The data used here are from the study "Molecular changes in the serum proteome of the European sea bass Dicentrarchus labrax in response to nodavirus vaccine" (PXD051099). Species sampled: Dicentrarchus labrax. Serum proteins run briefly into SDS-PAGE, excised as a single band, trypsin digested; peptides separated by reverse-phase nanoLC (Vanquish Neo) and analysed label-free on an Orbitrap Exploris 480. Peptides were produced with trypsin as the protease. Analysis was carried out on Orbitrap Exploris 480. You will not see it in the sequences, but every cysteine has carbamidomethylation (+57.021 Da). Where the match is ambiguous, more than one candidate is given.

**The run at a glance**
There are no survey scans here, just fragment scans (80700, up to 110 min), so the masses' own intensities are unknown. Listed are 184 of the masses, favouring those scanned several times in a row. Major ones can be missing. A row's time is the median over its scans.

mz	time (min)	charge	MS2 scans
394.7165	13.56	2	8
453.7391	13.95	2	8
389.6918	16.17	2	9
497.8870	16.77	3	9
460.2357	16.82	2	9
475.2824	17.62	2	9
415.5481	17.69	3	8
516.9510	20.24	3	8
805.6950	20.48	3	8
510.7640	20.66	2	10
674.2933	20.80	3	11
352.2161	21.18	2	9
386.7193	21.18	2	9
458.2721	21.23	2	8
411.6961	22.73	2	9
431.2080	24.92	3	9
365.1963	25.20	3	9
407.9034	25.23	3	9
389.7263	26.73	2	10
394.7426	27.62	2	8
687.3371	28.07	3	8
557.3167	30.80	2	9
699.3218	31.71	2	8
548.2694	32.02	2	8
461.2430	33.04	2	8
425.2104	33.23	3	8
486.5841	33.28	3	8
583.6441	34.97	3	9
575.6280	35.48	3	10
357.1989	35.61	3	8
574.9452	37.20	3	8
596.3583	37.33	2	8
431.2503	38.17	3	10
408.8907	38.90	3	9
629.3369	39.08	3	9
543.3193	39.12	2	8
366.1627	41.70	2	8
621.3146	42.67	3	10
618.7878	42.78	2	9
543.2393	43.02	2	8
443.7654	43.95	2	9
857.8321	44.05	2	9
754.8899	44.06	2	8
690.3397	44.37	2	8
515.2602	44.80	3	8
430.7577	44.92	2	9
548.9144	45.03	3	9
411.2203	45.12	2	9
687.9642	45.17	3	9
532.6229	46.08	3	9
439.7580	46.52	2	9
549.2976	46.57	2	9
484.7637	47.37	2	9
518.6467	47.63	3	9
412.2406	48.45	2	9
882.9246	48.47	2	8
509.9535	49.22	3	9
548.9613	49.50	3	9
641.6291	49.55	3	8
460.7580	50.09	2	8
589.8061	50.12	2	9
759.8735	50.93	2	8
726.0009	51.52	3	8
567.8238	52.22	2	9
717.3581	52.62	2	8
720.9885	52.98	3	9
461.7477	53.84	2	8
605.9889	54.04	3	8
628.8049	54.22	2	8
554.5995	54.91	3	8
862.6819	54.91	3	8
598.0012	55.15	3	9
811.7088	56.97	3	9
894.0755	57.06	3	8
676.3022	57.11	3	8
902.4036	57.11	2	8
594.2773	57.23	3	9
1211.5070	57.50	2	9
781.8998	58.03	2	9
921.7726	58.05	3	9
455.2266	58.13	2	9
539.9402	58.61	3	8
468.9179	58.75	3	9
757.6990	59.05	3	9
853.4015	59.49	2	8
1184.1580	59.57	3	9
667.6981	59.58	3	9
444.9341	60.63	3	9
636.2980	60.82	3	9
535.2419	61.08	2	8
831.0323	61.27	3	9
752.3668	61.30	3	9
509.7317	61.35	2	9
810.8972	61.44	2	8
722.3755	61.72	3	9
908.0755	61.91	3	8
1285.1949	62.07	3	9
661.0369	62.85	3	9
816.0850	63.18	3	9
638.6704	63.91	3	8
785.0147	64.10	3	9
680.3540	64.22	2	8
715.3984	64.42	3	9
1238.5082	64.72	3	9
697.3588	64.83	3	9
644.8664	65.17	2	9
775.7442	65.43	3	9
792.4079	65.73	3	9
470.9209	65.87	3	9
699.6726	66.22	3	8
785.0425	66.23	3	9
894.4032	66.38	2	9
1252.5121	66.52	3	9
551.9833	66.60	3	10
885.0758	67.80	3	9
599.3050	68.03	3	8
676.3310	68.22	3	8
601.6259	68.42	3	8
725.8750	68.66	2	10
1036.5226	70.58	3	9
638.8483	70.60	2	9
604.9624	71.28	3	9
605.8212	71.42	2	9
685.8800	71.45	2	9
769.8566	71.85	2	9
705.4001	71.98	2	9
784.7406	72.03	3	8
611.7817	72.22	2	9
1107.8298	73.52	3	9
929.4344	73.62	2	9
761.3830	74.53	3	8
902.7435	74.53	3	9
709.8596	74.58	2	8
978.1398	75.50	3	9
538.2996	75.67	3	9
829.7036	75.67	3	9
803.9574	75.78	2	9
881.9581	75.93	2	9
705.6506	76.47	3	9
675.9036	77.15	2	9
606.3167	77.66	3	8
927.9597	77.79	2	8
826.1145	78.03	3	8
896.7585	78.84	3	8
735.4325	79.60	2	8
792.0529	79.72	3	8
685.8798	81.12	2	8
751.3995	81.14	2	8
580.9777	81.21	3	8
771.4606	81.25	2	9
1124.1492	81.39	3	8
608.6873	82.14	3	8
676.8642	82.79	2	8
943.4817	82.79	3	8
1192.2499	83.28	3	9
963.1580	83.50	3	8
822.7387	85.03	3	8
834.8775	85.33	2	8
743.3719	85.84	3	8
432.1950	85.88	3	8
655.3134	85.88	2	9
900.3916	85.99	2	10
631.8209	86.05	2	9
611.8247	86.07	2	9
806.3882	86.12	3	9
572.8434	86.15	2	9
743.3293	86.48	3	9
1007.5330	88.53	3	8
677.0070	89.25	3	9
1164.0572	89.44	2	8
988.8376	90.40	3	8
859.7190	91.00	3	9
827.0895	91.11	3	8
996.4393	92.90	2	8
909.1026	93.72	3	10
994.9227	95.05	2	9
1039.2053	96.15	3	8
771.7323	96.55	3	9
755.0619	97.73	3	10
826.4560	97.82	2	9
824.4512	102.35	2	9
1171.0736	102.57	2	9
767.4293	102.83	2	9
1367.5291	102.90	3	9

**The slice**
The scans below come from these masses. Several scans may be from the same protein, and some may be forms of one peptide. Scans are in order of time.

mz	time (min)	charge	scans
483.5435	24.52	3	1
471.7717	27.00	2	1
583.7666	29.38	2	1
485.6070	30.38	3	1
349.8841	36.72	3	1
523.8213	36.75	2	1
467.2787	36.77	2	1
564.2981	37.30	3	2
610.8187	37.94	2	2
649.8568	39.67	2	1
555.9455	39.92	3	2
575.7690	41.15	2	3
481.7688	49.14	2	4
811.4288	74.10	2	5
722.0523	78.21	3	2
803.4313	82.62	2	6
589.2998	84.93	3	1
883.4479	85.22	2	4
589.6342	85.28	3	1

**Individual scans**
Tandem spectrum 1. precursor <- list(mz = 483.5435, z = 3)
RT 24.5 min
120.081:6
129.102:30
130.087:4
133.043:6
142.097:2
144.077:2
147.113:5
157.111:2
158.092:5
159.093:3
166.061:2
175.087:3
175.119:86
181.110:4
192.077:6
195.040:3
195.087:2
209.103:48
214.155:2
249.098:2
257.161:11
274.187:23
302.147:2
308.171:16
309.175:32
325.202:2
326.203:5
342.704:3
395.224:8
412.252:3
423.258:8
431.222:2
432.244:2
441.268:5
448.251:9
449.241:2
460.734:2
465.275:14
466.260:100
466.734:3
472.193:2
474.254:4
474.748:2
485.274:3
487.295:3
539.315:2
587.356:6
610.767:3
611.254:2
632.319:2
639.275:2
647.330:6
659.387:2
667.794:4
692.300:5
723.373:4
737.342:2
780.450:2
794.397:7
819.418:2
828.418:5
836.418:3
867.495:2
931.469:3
Fragment ions: {"175.119": "y1 +R", "274.187": "y2 +V", "487.295": "y4 +NV", "647.330": "y5 +C", "794.397": "y6 +F", "931.469": "y7 +H", "610.767": "y9++ +CE", "639.275": "y10++ +G", "667.794": "y11++ +G", "158.092": "y1-NH3", "257.161": "y2-NH3", "144.077": "a2", "120.081": "F immonium", "133.043": "C(cam) immonium"}
Peptide: NGGCEHFCNVVR, secure
Source protein: coagulation factor Xa (A0A8C4HAE4)

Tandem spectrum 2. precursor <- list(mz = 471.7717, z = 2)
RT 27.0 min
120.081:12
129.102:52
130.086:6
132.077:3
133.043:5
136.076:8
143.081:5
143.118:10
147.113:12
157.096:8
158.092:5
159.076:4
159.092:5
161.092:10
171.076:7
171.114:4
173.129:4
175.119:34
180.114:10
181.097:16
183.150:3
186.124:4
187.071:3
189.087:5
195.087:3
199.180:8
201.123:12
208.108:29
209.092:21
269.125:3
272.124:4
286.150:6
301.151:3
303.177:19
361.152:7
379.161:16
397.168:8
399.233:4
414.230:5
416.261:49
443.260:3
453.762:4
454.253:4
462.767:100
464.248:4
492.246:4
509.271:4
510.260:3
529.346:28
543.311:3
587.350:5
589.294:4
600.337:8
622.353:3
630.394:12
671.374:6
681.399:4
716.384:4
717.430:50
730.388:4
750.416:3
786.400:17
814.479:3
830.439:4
Fragment ions: {"175.119": "y1 +R", "303.177": "y2 +Q", "416.261": "y3 +L", "529.346": "y4 +I", "630.394": "y5 +T", "717.430": "y6 +S", "814.479": "y7 +P", "158.092": "y1-NH3", "286.150": "y2-NH3", "399.233": "y3-NH3", "208.108": "b2-H2O", "209.092": "b2-NH3", "397.168": "b4-NH3", "509.271": "b5-H2O", "510.260": "b5-NH3", "622.353": "b6-H2O", "750.416": "b7-H2O", "462.767": "p-H2O++", "161.092": "internal ST-CO", "171.076": "internal ST-H2O", "189.087": "internal ST"}
Peptide: QPSTILQR, secure
Source protein: coagulation factor Xa (A0A8C4HAE4)

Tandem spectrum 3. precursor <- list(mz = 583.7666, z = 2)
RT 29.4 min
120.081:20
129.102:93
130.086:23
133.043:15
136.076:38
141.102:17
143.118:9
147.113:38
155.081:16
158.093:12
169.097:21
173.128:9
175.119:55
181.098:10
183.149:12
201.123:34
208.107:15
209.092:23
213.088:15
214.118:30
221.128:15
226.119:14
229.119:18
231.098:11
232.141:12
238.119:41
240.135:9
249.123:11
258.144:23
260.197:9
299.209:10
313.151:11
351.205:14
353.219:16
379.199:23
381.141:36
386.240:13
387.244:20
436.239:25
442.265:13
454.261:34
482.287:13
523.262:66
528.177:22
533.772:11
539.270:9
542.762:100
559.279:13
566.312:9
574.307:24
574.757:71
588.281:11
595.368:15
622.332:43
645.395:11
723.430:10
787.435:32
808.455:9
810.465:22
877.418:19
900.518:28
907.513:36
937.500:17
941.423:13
Fragment ions: {"175.119": "y1 +R", "232.141": "y2 +G", "523.262": "y5 +SGF", "622.332": "y6 +V", "941.423": "y9 +DGM[+15.9949]", "226.119": "b2 +QP", "158.093": "y1-NH3", "877.418": "y9-CH4SO", "208.107": "b2-H2O", "209.092": "b2-NH3", "381.141": "b4-NH3", "528.177": "b5-NH3", "313.151": "a3", "574.757": "p-H2O++", "120.081": "F immonium"}
Peptide: QPDGM[+15.9949]VSGFGR, secure
Source protein: coagulation factor Xa (A0A8C4HAE4)

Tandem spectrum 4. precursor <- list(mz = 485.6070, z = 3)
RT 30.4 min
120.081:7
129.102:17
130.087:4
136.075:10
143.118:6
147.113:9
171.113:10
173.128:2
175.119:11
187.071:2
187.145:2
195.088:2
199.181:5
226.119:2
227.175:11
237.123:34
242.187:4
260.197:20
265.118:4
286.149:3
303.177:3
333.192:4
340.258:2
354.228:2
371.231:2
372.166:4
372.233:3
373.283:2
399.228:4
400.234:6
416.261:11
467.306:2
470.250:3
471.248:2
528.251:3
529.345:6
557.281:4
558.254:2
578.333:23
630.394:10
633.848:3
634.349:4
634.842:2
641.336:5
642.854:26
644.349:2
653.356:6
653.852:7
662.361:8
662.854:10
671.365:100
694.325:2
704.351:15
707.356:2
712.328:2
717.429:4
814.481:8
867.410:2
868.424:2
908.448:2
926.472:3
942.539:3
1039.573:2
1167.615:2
Compared with scan 2, the neutral mass is about 512.27 Da heavier. Shared peaks include that scan's y1, y2, y3, y4, y5, y6 and y7.
Fragment ions: {"175.119": "y1 +R", "303.177": "y2 +Q", "416.261": "y3 +L", "529.345": "y4 +I", "630.394": "y5 +T", "717.429": "y6 +S", "814.481": "y7 +P", "942.539": "y8 +Q", "578.333": "y10++ +GR", "642.854": "y11++ +E", "671.365": "y12++ +G", "171.113": "b2 +LG", "641.336": "b6", "926.472": "b9 +PST", "286.149": "y2-NH3", "633.848": "y11-H2O++", "662.361": "y12-H2O++", "662.854": "y12-NH3++", "143.118": "a2", "187.071": "internal GE", "199.181": "internal IL-CO", "226.119": "internal QP", "227.175": "internal IL", "634.349": "y11-H2O++ 13C"}
Peptide: LGEGRQPSTILQR, secure
Source protein: coagulation factor Xa (A0A8C4HAE4)
Probably co-isolated: TYFSHWK, 2+, precursor 484.73. Ions: y1 147.113, b2 265.118, y2 333.192, y3 470.250, y4 557.281, y5 704.351, y6 867.410

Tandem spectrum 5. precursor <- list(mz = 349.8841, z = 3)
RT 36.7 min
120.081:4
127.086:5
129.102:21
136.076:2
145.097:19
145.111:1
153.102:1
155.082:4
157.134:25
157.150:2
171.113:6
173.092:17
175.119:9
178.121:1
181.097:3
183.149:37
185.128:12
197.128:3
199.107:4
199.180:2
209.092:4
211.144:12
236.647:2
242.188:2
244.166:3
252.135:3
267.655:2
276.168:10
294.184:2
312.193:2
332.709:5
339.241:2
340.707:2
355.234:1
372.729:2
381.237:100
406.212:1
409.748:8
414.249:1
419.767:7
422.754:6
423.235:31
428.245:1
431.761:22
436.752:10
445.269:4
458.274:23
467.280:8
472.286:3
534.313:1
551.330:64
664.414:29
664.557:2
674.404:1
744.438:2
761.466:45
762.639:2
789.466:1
Fragment ions: {"175.119": "y1 +R", "276.168": "y2 +T", "423.235": "y3 +F", "551.330": "y4 +K", "664.414": "y5 +I", "332.709": "y5++", "761.466": "y6 +P", "381.237": "y6++", "431.761": "y7++ +T", "467.280": "y8++ +A", "185.128": "b2 +LA", "406.212": "y3-NH3", "267.655": "y4-NH3++", "744.438": "y6-NH3", "422.754": "y7-H2O++", "458.274": "y8-H2O++", "157.134": "a2", "145.097": "internal AT-CO", "155.082": "internal AT-H2O", "171.113": "internal TP-CO", "173.092": "internal AT", "181.097": "internal TP-H2O", "183.149": "internal PI-CO", "199.107": "internal TP", "211.144": "internal PI", "242.188": "internal IK", "294.184": "internal TPI-H2O", "312.193": "internal TPI", "339.241": "internal PIK", "120.081": "F immonium"}
Peptide: LATPIKFTR picked at isotope +1, secure
Source protein: coagulation factor Xa (A0A8C4HAE4)

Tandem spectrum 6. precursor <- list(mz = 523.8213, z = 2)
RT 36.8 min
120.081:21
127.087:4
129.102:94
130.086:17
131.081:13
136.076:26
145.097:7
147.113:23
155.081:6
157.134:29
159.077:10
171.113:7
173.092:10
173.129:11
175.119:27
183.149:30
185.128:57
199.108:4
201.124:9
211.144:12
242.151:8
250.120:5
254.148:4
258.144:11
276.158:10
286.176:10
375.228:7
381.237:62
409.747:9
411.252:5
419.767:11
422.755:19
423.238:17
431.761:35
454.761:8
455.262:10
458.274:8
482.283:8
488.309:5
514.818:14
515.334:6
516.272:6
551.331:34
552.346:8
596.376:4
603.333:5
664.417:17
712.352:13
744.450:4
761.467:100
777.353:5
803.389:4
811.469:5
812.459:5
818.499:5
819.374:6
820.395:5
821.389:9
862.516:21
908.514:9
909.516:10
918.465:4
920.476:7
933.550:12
Fragment ions: {"175.119": "y1 +R", "423.238": "y3 +FT", "551.331": "y4 +K", "664.417": "y5 +I", "761.467": "y6 +P", "381.237": "y6++", "862.516": "y7 +T", "431.761": "y7++", "933.550": "y8 +A", "185.128": "b2 +LA", "286.176": "b3 +T", "422.755": "y7-H2O++", "458.274": "y8-H2O++", "157.134": "a2", "514.818": "p-H2O++", "145.097": "internal AT-CO", "155.081": "internal AT-H2O", "171.113": "internal TP-CO", "173.092": "internal AT", "183.149": "internal PI-CO", "199.108": "internal TP", "211.144": "internal PI", "120.081": "F immonium"}
Peptide: LATPIKFTR, secure
Source protein: coagulation factor Xa (A0A8C4HAE4)

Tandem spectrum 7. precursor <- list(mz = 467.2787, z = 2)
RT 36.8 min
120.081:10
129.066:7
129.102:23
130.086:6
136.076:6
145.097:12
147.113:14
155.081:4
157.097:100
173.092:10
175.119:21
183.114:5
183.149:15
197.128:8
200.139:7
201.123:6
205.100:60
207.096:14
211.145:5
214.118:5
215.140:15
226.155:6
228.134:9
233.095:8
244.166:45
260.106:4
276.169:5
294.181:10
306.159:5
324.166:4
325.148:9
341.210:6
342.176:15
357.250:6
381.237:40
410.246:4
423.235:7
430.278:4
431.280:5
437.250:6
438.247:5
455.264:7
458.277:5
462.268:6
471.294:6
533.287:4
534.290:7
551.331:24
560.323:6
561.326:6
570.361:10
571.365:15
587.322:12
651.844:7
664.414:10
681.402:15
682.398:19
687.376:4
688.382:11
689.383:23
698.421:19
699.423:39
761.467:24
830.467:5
Compared with scan 6, this peptide measures about 113.09 Da lighter. The peaks in common include scan 6's y1, y3, y4, y5, y6 and y6++. Moved by the same mass: scan 6's b3 to 173.092 (b2 here).
Fragment ions: {"175.119": "y1 +R", "276.169": "y2 +T", "423.235": "y3 +F", "551.331": "y4 +K", "664.414": "y5 +I", "761.467": "y6 +P", "381.237": "y6++", "173.092": "b2 +AT", "155.081": "b2-H2O", "145.097": "a2", "458.277": "p-H2O++", "120.081": "F immonium"}
Peptide: ATPIKFTR, secure
Source protein: coagulation factor Xa (A0A8C4HAE4)

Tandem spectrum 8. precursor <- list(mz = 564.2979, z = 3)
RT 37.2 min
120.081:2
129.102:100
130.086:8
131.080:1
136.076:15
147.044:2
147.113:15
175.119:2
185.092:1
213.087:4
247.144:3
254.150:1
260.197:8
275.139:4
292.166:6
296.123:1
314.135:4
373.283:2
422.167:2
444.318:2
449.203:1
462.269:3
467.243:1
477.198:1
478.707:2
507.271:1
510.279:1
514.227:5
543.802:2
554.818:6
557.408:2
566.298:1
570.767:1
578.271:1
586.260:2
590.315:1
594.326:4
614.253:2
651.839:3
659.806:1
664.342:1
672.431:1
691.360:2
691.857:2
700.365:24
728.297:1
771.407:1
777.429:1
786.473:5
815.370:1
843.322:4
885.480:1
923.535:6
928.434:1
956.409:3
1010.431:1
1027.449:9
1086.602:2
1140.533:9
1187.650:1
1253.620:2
Fragment ions: {"147.113": "y1 +K", "260.197": "y2 +I", "373.283": "y3 +L", "444.318": "y4 +A", "557.408": "y5 +I", "672.431": "y6 +D", "786.473": "y7 +N", "923.535": "y8 +H", "462.269": "y8++", "1086.602": "y9 +Y", "543.802": "y9++", "1187.650": "y10 +T", "594.326": "y10++", "651.839": "y11++ +D", "700.365": "y12++ +P", "467.243": "y12+++", "292.166": "b2 +YK", "659.806": "b11++", "129.102": "y1-H2O", "130.086": "y1-NH3", "691.360": "y12-H2O++", "691.857": "y12-NH3++", "275.139": "b2-NH3", "296.123": "internal PDT-H2O", "314.135": "internal PDT", "477.198": "internal PDTY", "614.253": "internal PDTYH", "728.297": "internal PDTYHN", "136.076": "Y immonium"}
Peptide: YKPDTYHNDIALIK, secure
Source protein: coagulation factor Xa (A0A8C4HAE4)

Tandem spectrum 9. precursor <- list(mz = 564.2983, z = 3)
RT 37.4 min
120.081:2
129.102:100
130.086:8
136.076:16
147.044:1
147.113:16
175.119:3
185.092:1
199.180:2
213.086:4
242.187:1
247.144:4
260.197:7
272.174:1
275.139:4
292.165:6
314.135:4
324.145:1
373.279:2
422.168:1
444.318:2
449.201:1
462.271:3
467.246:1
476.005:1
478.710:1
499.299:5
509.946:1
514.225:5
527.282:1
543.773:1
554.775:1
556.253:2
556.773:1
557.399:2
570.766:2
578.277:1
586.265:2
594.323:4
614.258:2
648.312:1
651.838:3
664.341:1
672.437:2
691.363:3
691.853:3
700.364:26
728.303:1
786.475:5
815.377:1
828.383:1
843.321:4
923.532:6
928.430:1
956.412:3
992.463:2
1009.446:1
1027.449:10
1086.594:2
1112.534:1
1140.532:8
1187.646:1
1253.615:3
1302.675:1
The same precursor as scan 8 and at about the same time. Recurring here: that scan's y8, y8++, y9, y10, y10++, y11++, y12++ and y12+++.
Fragment ions: {"147.113": "y1 +K", "260.197": "y2 +I", "373.279": "y3 +L", "444.318": "y4 +A", "557.399": "y5 +I", "672.437": "y6 +D", "786.475": "y7 +N", "923.532": "y8 +H", "462.271": "y8++", "1086.594": "y9 +Y", "1187.646": "y10 +T", "594.323": "y10++", "1302.675": "y11 +D", "651.838": "y11++", "700.364": "y12++ +P", "467.246": "y12+++", "509.946": "y13+++ +K", "292.165": "b2 +YK", "129.102": "y1-H2O", "130.086": "y1-NH3", "242.187": "y2-H2O", "691.363": "y12-H2O++", "691.853": "y12-NH3++", "275.139": "b2-NH3", "314.135": "internal PDT", "614.258": "internal PDTYH", "728.303": "internal PDTYHN", "136.076": "Y immonium"}
Peptide: YKPDTYHNDIALIK, secure
Source protein: coagulation factor Xa (A0A8C4HAE4)

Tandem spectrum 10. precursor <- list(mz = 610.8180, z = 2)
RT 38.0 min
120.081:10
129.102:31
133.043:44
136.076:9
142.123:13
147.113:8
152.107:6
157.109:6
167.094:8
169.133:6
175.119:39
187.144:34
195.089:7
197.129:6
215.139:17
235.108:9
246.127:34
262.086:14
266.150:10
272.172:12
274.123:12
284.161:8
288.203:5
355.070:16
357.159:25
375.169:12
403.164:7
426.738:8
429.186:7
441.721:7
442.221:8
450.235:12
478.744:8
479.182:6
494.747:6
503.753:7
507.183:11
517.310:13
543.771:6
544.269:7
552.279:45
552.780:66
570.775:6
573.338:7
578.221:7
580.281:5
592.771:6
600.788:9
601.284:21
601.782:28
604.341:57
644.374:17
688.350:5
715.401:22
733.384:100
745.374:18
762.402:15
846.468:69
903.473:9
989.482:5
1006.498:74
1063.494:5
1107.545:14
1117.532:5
Fragment ions: {"175.119": "y1 +R", "288.203": "y2 +L", "517.310": "y4 +TQ", "604.341": "y5 +S", "733.384": "y6 +E", "846.468": "y7 +L", "1006.498": "y8 +C", "503.753": "y8++", "1107.545": "y9 +T", "215.139": "b2 +LT", "375.169": "b3 +C", "157.109": "y1-H2O", "494.747": "y8-H2O++", "197.129": "b2-H2O", "357.159": "b3-H2O", "187.144": "a2", "246.127": "internal CL-CO", "262.086": "internal TC", "274.123": "internal CL", "403.164": "internal CLE", "133.043": "C(cam) immonium"}
Peptide: LTCLESTQLR, secure
Source protein: coagulation factor Xa (A0A8C4HAE4)

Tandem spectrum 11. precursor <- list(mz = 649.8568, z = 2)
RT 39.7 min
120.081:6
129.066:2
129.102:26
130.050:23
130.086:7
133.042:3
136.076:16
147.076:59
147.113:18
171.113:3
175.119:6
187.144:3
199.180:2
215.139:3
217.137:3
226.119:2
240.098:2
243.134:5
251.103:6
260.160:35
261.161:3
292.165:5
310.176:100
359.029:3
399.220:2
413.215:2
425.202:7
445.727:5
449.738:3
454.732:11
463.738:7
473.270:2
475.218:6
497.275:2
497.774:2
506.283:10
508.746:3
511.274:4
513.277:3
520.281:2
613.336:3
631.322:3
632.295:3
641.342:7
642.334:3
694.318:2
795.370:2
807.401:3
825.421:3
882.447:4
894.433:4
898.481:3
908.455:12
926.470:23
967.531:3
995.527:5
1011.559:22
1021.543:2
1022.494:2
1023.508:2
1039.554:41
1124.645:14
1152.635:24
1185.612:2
Compared with scan 4, this peptide measures about 156.10 Da lighter. Shared peaks include that scan's b2, b6 and b9. Shifted by that mass: scan 4's y2 to 147.076 (y1 here), y3 to 260.160 (y2 here).
Fragment ions: {"147.076": "y1 +Q", "260.160": "y2 +L", "1185.612": "y11", "171.113": "b2 +LG", "513.277": "b5 +EGR", "641.342": "b6 +Q", "825.421": "b8 +PS", "413.215": "b8++", "926.470": "b9 +T", "463.738": "b9++", "1039.554": "b10 +I", "520.281": "b10++", "1152.635": "b11 +L", "129.066": "y1-H2O", "130.050": "y1-NH3", "243.134": "y2-NH3", "807.401": "b8-H2O", "908.455": "b9-H2O", "454.732": "b9-H2O++", "1021.543": "b10-H2O", "511.274": "b10-H2O++", "1011.559": "a10", "1124.645": "a11", "187.144": "internal TI-CO", "215.139": "internal TI", "226.119": "internal QP"}
Peptide: LGEGRQPSTILQ, secure
Source protein: coagulation factor Xa (A0A8C4HAE4)

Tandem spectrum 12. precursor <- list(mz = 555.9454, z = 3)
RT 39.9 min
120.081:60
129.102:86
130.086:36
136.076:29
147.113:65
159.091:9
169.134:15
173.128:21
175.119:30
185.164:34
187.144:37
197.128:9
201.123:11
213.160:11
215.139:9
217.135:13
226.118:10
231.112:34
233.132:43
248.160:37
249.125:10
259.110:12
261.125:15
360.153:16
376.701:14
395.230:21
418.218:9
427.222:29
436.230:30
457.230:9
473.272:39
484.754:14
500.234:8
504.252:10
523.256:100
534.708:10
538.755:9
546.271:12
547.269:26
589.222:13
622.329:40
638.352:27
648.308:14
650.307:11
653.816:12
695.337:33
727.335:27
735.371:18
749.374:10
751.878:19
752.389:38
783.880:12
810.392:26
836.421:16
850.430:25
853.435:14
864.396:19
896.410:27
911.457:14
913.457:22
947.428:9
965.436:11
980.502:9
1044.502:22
Compared with scan 3, the neutral mass is about 499.30 Da heavier. The peaks in common include scan 3's y1, y5 and y6.
Fragment ions: {"175.119": "y1 +R", "436.230": "y4 +GFG", "523.256": "y5 +S", "622.329": "y6 +V", "810.392": "y8 +GM", "653.816": "y12++", "727.335": "y13++ +M[+15.9949]", "783.880": "y14++ +L", "213.160": "b2 +VL", "913.457": "b8", "457.230": "b8++", "1044.502": "b9 +M", "418.218": "y4-H2O", "695.337": "y13-CH4SO++", "751.878": "y14-CH4SO++", "980.502": "b9-CH4SO", "185.164": "a2", "120.081": "F immonium"}
Peptide: VLM[+15.9949]RQPDGMVSGFGR, secure
Source protein: coagulation factor Xa (A0A8C4HAE4)

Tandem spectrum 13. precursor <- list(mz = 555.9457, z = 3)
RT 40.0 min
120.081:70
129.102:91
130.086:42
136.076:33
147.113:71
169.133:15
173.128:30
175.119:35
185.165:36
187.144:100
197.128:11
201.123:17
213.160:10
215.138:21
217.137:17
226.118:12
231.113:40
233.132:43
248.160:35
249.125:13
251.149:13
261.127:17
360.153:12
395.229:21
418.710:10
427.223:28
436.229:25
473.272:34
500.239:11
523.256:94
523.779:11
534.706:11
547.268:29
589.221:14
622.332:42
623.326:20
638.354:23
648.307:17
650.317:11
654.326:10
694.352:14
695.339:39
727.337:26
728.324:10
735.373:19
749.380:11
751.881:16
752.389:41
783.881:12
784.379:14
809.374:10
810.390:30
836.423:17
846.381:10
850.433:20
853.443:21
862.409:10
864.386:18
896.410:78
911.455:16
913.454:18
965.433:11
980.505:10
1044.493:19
Same precursor as scan 12 and at about the same time. The peaks in common include that scan's b9, y1, y4, y5, y6, y8, y13++ and y14++.
Fragment ions: {"175.119": "y1 +R", "436.229": "y4 +GFG", "523.256": "y5 +S", "622.332": "y6 +V", "810.390": "y8 +GM", "727.337": "y13++", "783.881": "y14++ +L", "213.160": "b2 +VL", "913.454": "b8", "1044.493": "b9 +M", "695.339": "y13-CH4SO++", "751.881": "y14-CH4SO++", "185.165": "a2", "120.081": "F immonium", "784.379": "y14++ 13C"}
Peptide: VLM[+15.9949]RQPDGMVSGFGR, secure
Source protein: coagulation factor Xa (A0A8C4HAE4)

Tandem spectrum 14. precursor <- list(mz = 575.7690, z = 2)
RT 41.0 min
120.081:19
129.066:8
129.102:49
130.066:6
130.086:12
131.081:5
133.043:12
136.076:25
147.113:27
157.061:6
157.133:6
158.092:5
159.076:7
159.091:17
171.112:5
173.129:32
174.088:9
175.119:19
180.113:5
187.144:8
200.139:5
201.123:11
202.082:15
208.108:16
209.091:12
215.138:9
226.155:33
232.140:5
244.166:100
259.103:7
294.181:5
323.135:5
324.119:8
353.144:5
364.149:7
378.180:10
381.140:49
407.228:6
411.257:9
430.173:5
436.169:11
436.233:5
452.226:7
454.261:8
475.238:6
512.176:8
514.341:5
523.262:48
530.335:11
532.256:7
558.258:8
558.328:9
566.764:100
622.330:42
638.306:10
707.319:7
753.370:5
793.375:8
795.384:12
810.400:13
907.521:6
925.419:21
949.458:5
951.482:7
Compared with scan 3, this peptide measures about 16.00 Da lighter. Recurring here: scan 3's y1, y2, y5 and y6. Shifted by that mass: scan 3's y9 to 925.419.
Fragment ions: {"175.119": "y1 +R", "232.140": "y2 +G", "436.233": "y4 +GF", "523.262": "y5 +S", "622.330": "y6 +V", "753.370": "y7 +M", "810.400": "y8 +G", "925.419": "y9 +D", "158.092": "y1-NH3", "208.108": "b2-H2O", "209.091": "b2-NH3", "323.135": "b3-H2O", "324.119": "b3-NH3", "381.140": "b4-NH3", "512.176": "b5-NH3", "566.764": "p-H2O++", "120.081": "F immonium"}
Peptide: QPDGMVSGFGR, secure
Source protein: coagulation factor Xa (A0A8C4HAE4)

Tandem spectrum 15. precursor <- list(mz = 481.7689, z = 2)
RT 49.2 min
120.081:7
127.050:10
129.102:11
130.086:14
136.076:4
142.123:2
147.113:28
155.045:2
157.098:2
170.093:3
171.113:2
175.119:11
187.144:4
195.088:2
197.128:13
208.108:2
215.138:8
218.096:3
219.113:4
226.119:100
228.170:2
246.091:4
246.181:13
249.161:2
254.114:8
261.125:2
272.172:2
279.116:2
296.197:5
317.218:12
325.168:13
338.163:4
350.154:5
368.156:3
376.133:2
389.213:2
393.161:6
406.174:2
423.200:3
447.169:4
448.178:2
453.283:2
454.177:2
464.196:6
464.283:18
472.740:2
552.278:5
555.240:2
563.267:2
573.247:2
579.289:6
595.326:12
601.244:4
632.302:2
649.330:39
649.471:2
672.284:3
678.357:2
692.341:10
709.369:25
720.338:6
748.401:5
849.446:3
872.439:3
Fragment ions: {"175.119": "y1 +R", "389.213": "y3 +VD", "552.278": "y4 +Y", "649.330": "y5 +P", "325.168": "y5++", "748.401": "y6 +V", "849.446": "y7 +T", "215.138": "b2 +LT", "632.302": "y5-NH3", "197.128": "b2-H2O", "296.197": "b3-H2O", "187.144": "a2", "136.076": "Y immonium"}
Peptide: LTVPYVDR, secure
Source protein: coagulation factor Xa (A0A8C4HAE4)

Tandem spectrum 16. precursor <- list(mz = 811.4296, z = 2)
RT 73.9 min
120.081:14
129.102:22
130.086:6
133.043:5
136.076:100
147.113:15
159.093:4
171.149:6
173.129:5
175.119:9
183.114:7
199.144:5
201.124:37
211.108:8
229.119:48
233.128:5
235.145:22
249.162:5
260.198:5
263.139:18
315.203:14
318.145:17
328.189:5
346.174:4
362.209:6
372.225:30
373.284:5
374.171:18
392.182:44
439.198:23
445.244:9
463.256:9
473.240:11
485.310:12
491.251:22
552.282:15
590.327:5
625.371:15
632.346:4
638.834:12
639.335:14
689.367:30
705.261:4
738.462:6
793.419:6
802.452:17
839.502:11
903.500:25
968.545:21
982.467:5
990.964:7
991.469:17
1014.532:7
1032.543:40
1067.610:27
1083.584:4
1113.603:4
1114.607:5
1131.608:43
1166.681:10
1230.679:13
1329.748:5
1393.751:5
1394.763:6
Fragment ions: {"147.113": "y1 +K", "315.203": "y3 +PA", "372.225": "y4 +G", "485.310": "y5 +I", "632.346": "y6 +M[+15.9949]", "689.367": "y7 +G", "802.452": "y8 +L", "903.500": "y9 +T", "1032.543": "y10 +E", "1131.608": "y11 +V", "1230.679": "y12 +V", "1393.751": "y13 +Y", "229.119": "b2 +EV", "392.182": "b3 +Y", "491.251": "b4 +V", "129.102": "y1-H2O", "130.086": "y1-NH3", "625.371": "y7-CH4SO", "839.502": "y9-CH4SO", "968.545": "y10-CH4SO", "1014.532": "y10-H2O", "1067.610": "y11-CH4SO", "1113.603": "y11-H2O", "1166.681": "y12-CH4SO", "1329.748": "y13-CH4SO", "211.108": "b2-H2O", "374.171": "b3-H2O", "473.240": "b4-H2O", "201.124": "a2", "463.256": "a4", "171.149": "internal VV-CO", "199.144": "internal VV", "235.145": "internal VY-CO", "263.139": "internal VY", "328.189": "internal VVE", "362.209": "internal VYV", "136.076": "Y immonium", "1114.607": "y11-H2O 13C", "1394.763": "y13 13C"}
Peptide: EVYVVETLGM[+15.9949]IGPAK, secure
Source protein: Integrin beta (LOC127368572, A0A8P4G446)

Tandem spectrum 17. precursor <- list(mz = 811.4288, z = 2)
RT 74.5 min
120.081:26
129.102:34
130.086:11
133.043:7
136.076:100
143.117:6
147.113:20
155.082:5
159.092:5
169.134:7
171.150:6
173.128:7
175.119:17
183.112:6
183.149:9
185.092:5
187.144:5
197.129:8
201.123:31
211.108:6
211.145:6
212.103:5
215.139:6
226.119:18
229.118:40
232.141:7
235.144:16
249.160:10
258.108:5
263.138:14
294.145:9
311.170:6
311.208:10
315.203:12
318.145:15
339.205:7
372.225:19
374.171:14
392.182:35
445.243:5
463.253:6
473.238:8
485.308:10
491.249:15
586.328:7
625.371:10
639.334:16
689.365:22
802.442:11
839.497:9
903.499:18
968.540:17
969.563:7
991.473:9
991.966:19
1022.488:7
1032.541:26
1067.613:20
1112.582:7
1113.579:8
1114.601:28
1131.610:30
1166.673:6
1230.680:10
Same precursor as scan 16. The peaks in common include that scan's y4, y5, y7, y8, y9, y10, y11 and y12.
Fragment ions: {"147.113": "y1 +K", "315.203": "y3 +PA", "372.225": "y4 +G", "485.308": "y5 +I", "689.365": "y7 +GM[+15.9949]", "802.442": "y8 +L", "903.499": "y9 +T", "1032.541": "y10 +E", "1131.610": "y11 +V", "1230.680": "y12 +V", "229.118": "b2 +EV", "392.182": "b3 +Y", "491.249": "b4 +V", "129.102": "y1-H2O", "130.086": "y1-NH3", "625.371": "y7-CH4SO", "839.497": "y9-CH4SO", "968.540": "y10-CH4SO", "1067.613": "y11-CH4SO", "1166.673": "y12-CH4SO", "211.108": "b2-H2O", "374.171": "b3-H2O", "473.238": "b4-H2O", "201.123": "a2", "463.253": "a4", "155.082": "internal GP", "187.144": "internal TL-CO", "197.129": "internal TL-H2O", "215.139": "internal TL", "226.119": "internal GPA", "235.144": "internal VY-CO", "263.138": "internal VY", "339.205": "internal IGPA", "136.076": "Y immonium"}
Peptide: EVYVVETLGM[+15.9949]IGPAK, secure
Source protein: Integrin beta (LOC127368572, A0A8P4G446)

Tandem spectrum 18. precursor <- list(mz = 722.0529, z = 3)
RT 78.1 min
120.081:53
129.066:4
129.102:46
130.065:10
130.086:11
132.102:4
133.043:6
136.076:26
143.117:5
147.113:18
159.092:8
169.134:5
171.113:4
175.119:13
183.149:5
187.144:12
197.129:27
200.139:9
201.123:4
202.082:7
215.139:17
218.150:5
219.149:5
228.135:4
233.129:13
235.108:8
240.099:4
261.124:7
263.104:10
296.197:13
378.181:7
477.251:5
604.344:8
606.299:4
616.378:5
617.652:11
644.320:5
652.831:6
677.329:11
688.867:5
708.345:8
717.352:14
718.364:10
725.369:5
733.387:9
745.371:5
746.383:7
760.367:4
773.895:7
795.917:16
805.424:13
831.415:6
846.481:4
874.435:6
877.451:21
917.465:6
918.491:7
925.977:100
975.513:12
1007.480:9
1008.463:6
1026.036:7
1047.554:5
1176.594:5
Against scan 10, the neutral mass is about 943.52 Da heavier. Shared peaks include scan 10's b2, y1, y5, y6 and y7. Shifted by that mass, divided by the ion's charge: scan 10's y8++ to 975.513 (y16++ here).
Fragment ions: {"175.119": "y1 +R", "604.344": "y5", "733.387": "y6 +E", "846.481": "y7 +L", "688.867": "y11++", "746.383": "y12++ +D", "795.917": "y13++ +V", "877.451": "y14++ +Y", "925.977": "y15++ +P", "617.652": "y15+++", "975.513": "y16++ +V", "1026.036": "y17++ +T", "215.139": "b2 +LT", "917.465": "y15-NH3++", "197.129": "b2-H2O", "296.197": "b3-H2O", "187.144": "a2", "201.123": "internal TV", "233.129": "internal PY-CO", "261.124": "internal PY", "133.043": "C(cam) immonium", "136.076": "Y immonium"}
Peptide: LTVPYVDRLTCLESTQLR, secure
Source protein: coagulation factor Xa (A0A8C4HAE4)

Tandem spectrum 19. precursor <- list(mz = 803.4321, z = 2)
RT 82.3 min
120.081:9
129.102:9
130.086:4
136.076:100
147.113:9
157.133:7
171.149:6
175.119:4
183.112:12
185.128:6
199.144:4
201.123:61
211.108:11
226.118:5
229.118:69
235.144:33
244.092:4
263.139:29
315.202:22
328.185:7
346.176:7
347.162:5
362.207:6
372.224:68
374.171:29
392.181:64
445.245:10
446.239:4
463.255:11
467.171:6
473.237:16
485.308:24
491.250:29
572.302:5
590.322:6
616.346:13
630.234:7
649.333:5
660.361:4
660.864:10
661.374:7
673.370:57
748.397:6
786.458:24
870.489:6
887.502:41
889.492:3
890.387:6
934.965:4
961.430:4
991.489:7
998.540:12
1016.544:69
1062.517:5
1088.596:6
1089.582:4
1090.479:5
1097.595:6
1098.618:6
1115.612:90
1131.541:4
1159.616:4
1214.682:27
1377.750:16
Relative to scan 17, the neutral mass is about 15.99 Da lighter. Shared peaks include scan 17's b2, b3, b4, y1, y3, y4 and y5. Moved by the same mass: scan 17's y7 to 673.370, y8 to 786.458, y9 to 887.502, y10 to 1016.544, y11 to 1115.612.
Fragment ions: {"147.113": "y1 +K", "315.202": "y3 +PA", "372.224": "y4 +G", "485.308": "y5 +I", "616.346": "y6 +M", "673.370": "y7 +G", "786.458": "y8 +L", "887.502": "y9 +T", "1016.544": "y10 +E", "1115.612": "y11 +V", "1214.682": "y12 +V", "1377.750": "y13 +Y", "229.118": "b2 +EV", "392.181": "b3 +Y", "491.250": "b4 +V", "590.322": "b5 +V", "129.102": "y1-H2O", "130.086": "y1-NH3", "998.540": "y10-H2O", "1097.595": "y11-H2O", "211.108": "b2-H2O", "374.171": "b3-H2O", "473.237": "b4-H2O", "572.302": "b5-H2O", "201.123": "a2", "463.255": "a4", "171.149": "internal VV-CO", "199.144": "internal VV", "226.118": "internal GPA", "235.144": "internal VY-CO", "263.139": "internal VY", "328.185": "internal VVE", "362.207": "internal VYV", "136.076": "Y immonium"}
Peptide: EVYVVETLGMIGPAK, secure
Source protein: Integrin beta (LOC127368572, A0A8P4G446)

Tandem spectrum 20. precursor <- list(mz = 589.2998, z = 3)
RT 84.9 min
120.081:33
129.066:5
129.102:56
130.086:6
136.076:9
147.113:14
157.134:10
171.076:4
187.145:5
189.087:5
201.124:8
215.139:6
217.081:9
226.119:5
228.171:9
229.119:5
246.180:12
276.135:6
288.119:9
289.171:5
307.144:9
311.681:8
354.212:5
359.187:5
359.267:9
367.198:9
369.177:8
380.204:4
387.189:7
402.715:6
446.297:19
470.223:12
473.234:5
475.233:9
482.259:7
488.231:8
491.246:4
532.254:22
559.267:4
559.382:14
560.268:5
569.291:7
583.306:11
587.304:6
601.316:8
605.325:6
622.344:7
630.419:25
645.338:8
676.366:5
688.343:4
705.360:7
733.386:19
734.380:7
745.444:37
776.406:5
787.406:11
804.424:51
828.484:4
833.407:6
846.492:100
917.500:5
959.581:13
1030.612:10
Relative to scan 19, the neutral mass is about 160.03 Da heavier. Shared peaks include that scan's b2 and b4. Shifted by that mass: that scan's y1 to 307.144 (y2 here), y3 to 475.233 (y4 here), y4 to 532.254 (y5 here), y5 to 645.338 (y6 here), y7 to 833.407 (y8 here).
Fragment ions: {"307.144": "y2 +KC", "475.233": "y4 +PA", "532.254": "y5 +G", "645.338": "y6 +I", "833.407": "y8 +GM", "229.119": "b2 +EV", "491.246": "b4 +YV", "473.234": "b4-H2O", "201.124": "a2", "583.306": "p-H2O+++", "136.076": "Y immonium"}
Peptide: EVYVVETLGMIGPAKC, probable
Source protein: Integrin beta (LOC127368572, A0A8P4G446)
Probably co-isolated: VKETFQAITDALSLVK, 3+, precursor 588.33. Ions: y1 147.113, b2 228.171, y2 246.180, y3 359.267, y4 446.297, y5 559.382, b5 605.325, y6 630.419, b6 733.386, y7 745.444, b7 804.424, y8 846.492, y9 959.581, y10 1030.612

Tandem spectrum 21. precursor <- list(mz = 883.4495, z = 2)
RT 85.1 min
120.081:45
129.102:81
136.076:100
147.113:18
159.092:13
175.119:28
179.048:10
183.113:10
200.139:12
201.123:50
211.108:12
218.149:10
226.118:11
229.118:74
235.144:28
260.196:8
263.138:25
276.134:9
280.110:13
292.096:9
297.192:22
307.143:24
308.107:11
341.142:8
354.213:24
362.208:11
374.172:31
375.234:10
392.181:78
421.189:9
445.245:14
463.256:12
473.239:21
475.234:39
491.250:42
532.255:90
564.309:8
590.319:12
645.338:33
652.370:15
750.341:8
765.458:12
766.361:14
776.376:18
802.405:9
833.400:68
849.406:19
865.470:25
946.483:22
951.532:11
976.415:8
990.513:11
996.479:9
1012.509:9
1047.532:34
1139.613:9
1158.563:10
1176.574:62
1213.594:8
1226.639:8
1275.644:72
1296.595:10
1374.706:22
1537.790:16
The same neutral mass as scan 20, in a different charge state and at about the same time. Shared peaks include scan 20's b2, b4, y2, y4, y5, y6 and y8.
Fragment ions: {"179.048": "y1 +C", "307.143": "y2 +K", "475.234": "y4 +PA", "532.255": "y5 +G", "645.338": "y6 +I", "776.376": "y7 +M", "833.400": "y8 +G", "946.483": "y9 +L", "1047.532": "y10 +T", "1176.574": "y11 +E", "1275.644": "y12 +V", "1374.706": "y13 +V", "229.118": "b2 +EV", "392.181": "b3 +Y", "491.250": "b4 +V", "590.319": "b5 +V", "990.513": "b9", "1158.563": "y11-H2O", "211.108": "b2-H2O", "374.172": "b3-H2O", "473.239": "b4-H2O", "201.123": "a2", "463.256": "a4", "200.139": "internal AK", "226.118": "internal GPA", "235.144": "internal VY-CO", "263.138": "internal VY", "297.192": "internal PAK", "354.213": "internal GPAK", "362.208": "internal VYV", "136.076": "Y immonium"}
Peptide: EVYVVETLGMIGPAKC, secure
Source protein: Integrin beta (LOC127368572, A0A8P4G446)
Probably co-isolated: KNDGSFTVFQGDQSSTWLTAYVAK, 3+, precursor 884.10. Ions: y1 147.113, y2 218.149, y6 652.370, b7 750.341, b8 849.406, y8 951.532, b9 996.479, y10 1139.613, y11 1226.639

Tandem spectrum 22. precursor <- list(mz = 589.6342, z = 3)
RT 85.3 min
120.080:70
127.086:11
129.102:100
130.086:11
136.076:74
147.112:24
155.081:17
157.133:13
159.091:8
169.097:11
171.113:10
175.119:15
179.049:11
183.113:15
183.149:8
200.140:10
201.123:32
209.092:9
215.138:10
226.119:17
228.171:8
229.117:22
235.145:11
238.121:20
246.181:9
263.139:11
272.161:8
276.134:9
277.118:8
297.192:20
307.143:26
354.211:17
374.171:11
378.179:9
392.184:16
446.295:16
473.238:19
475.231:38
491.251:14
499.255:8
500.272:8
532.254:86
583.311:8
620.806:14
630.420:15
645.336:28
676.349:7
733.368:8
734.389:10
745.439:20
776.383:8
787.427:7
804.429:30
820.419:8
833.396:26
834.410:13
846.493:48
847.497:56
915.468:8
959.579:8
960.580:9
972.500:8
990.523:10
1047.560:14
Fragment ions: {"179.049": "y1 +C", "307.143": "y2 +K", "378.179": "y3 +A", "475.231": "y4 +P", "238.121": "y4++", "532.254": "y5 +G", "645.336": "y6 +I", "776.383": "y7 +M", "833.396": "y8 +G", "229.117": "b2 +EV", "392.184": "b3 +Y", "491.251": "b4 +V", "820.419": "b7 +VET", "990.523": "b9 +LG", "374.171": "b3-H2O", "473.238": "b4-H2O", "915.468": "b8-H2O", "972.500": "b9-H2O", "201.123": "a2", "226.119": "internal GPA", "272.161": "internal TLG", "297.192": "internal PAK", "354.211": "internal GPAK", "136.076": "Y immonium"}
Peptide: EVYVVETLGMIGPAKC picked at isotope +1, secure
Source protein: Integrin beta (LOC127368572, A0A8P4G446)

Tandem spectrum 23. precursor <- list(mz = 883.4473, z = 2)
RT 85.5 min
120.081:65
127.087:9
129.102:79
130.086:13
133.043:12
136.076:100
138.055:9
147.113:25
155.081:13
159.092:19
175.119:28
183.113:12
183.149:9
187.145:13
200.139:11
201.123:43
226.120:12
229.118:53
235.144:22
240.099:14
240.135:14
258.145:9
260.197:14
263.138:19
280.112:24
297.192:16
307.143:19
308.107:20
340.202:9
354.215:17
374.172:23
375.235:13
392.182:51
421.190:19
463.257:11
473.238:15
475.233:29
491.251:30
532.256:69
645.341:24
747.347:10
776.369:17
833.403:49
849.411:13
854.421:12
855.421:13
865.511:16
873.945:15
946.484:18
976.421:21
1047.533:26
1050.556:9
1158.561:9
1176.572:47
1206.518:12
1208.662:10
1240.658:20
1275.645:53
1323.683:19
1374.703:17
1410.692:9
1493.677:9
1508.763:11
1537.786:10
The same neutral mass as scan 20, at another charge. Shared peaks include scan 20's b2, b4, y2, y4, y5, y6 and y8.
Fragment ions: {"307.143": "y2 +KC", "475.233": "y4 +PA", "532.256": "y5 +G", "645.341": "y6 +I", "776.369": "y7 +M", "833.403": "y8 +G", "946.484": "y9 +L", "1047.533": "y10 +T", "1176.572": "y11 +E", "1275.645": "y12 +V", "1374.703": "y13 +V", "1537.786": "y14 +Y", "229.118": "b2 +EV", "392.182": "b3 +Y", "491.251": "b4 +V", "1158.561": "y11-H2O", "374.172": "b3-H2O", "473.238": "b4-H2O", "201.123": "a2", "463.257": "a4", "127.087": "internal GP-CO", "155.081": "internal GP", "200.139": "internal AK", "226.120": "internal GPA", "235.144": "internal VY-CO", "263.138": "internal VY", "297.192": "internal PAK", "354.215": "internal GPAK", "133.043": "C(cam) immonium", "136.076": "Y immonium"}
Peptide: EVYVVETLGMIGPAKC, secure
Source protein: Integrin beta (LOC127368572, A0A8P4G446)

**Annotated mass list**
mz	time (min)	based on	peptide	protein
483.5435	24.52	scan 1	NGGCEHFCNVVR	coagulation factor Xa (A0A8C4HAE4)
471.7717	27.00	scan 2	QPSTILQR	coagulation factor Xa (A0A8C4HAE4)
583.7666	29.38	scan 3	QPDGM[+15.9949]VSGFGR	coagulation factor Xa (A0A8C4HAE4)
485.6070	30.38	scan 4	LGEGRQPSTILQR	coagulation factor Xa (A0A8C4HAE4)
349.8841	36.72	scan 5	LATPIKFTR picked at isotope +1	coagulation factor Xa (A0A8C4HAE4)
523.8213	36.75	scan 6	LATPIKFTR	coagulation factor Xa (A0A8C4HAE4)
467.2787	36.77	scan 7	ATPIKFTR	coagulation factor Xa (A0A8C4HAE4)
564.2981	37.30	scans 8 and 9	YKPDTYHNDIALIK	coagulation factor Xa (A0A8C4HAE4)
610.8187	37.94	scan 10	LTCLESTQLR	coagulation factor Xa (A0A8C4HAE4)
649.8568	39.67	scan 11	LGEGRQPSTILQ	coagulation factor Xa (A0A8C4HAE4)
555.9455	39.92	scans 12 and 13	VLM[+15.9949]RQPDGMVSGFGR	coagulation factor Xa (A0A8C4HAE4)
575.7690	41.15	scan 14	QPDGMVSGFGR	coagulation factor Xa (A0A8C4HAE4)
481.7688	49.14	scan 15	LTVPYVDR	coagulation factor Xa (A0A8C4HAE4)
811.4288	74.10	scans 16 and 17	EVYVVETLGM[+15.9949]IGPAK	Integrin beta (A0A8P4G446)
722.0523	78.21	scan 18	LTVPYVDRLTCLESTQLR	coagulation factor Xa (A0A8C4HAE4)
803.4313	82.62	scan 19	EVYVVETLGMIGPAK	Integrin beta (A0A8P4G446)
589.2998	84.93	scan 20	EVYVVETLGMIGPAKC	Integrin beta (A0A8P4G446)
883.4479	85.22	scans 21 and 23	EVYVVETLGMIGPAKC	Integrin beta (A0A8P4G446)
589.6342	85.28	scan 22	EVYVVETLGMIGPAKC picked at isotope +1	Integrin beta (A0A8P4G446)

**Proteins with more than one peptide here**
- Scans 1, 2, 3, 4, 5, 6, 7, 8, 9, 10, 11, 12, 13, 14, 15 and 18: 12 peptides of coagulation factor Xa (A0A8C4HAE4). These scans cover residues 131-142, 314-336 and 352-397 of its 491 residues.
- Scans 16, 17, 19, 20, 21, 22 and 23: 2 peptides of Integrin beta (LOC127368572, A0A8P4G446). These scans cover residues 740-755 of its 755 residues.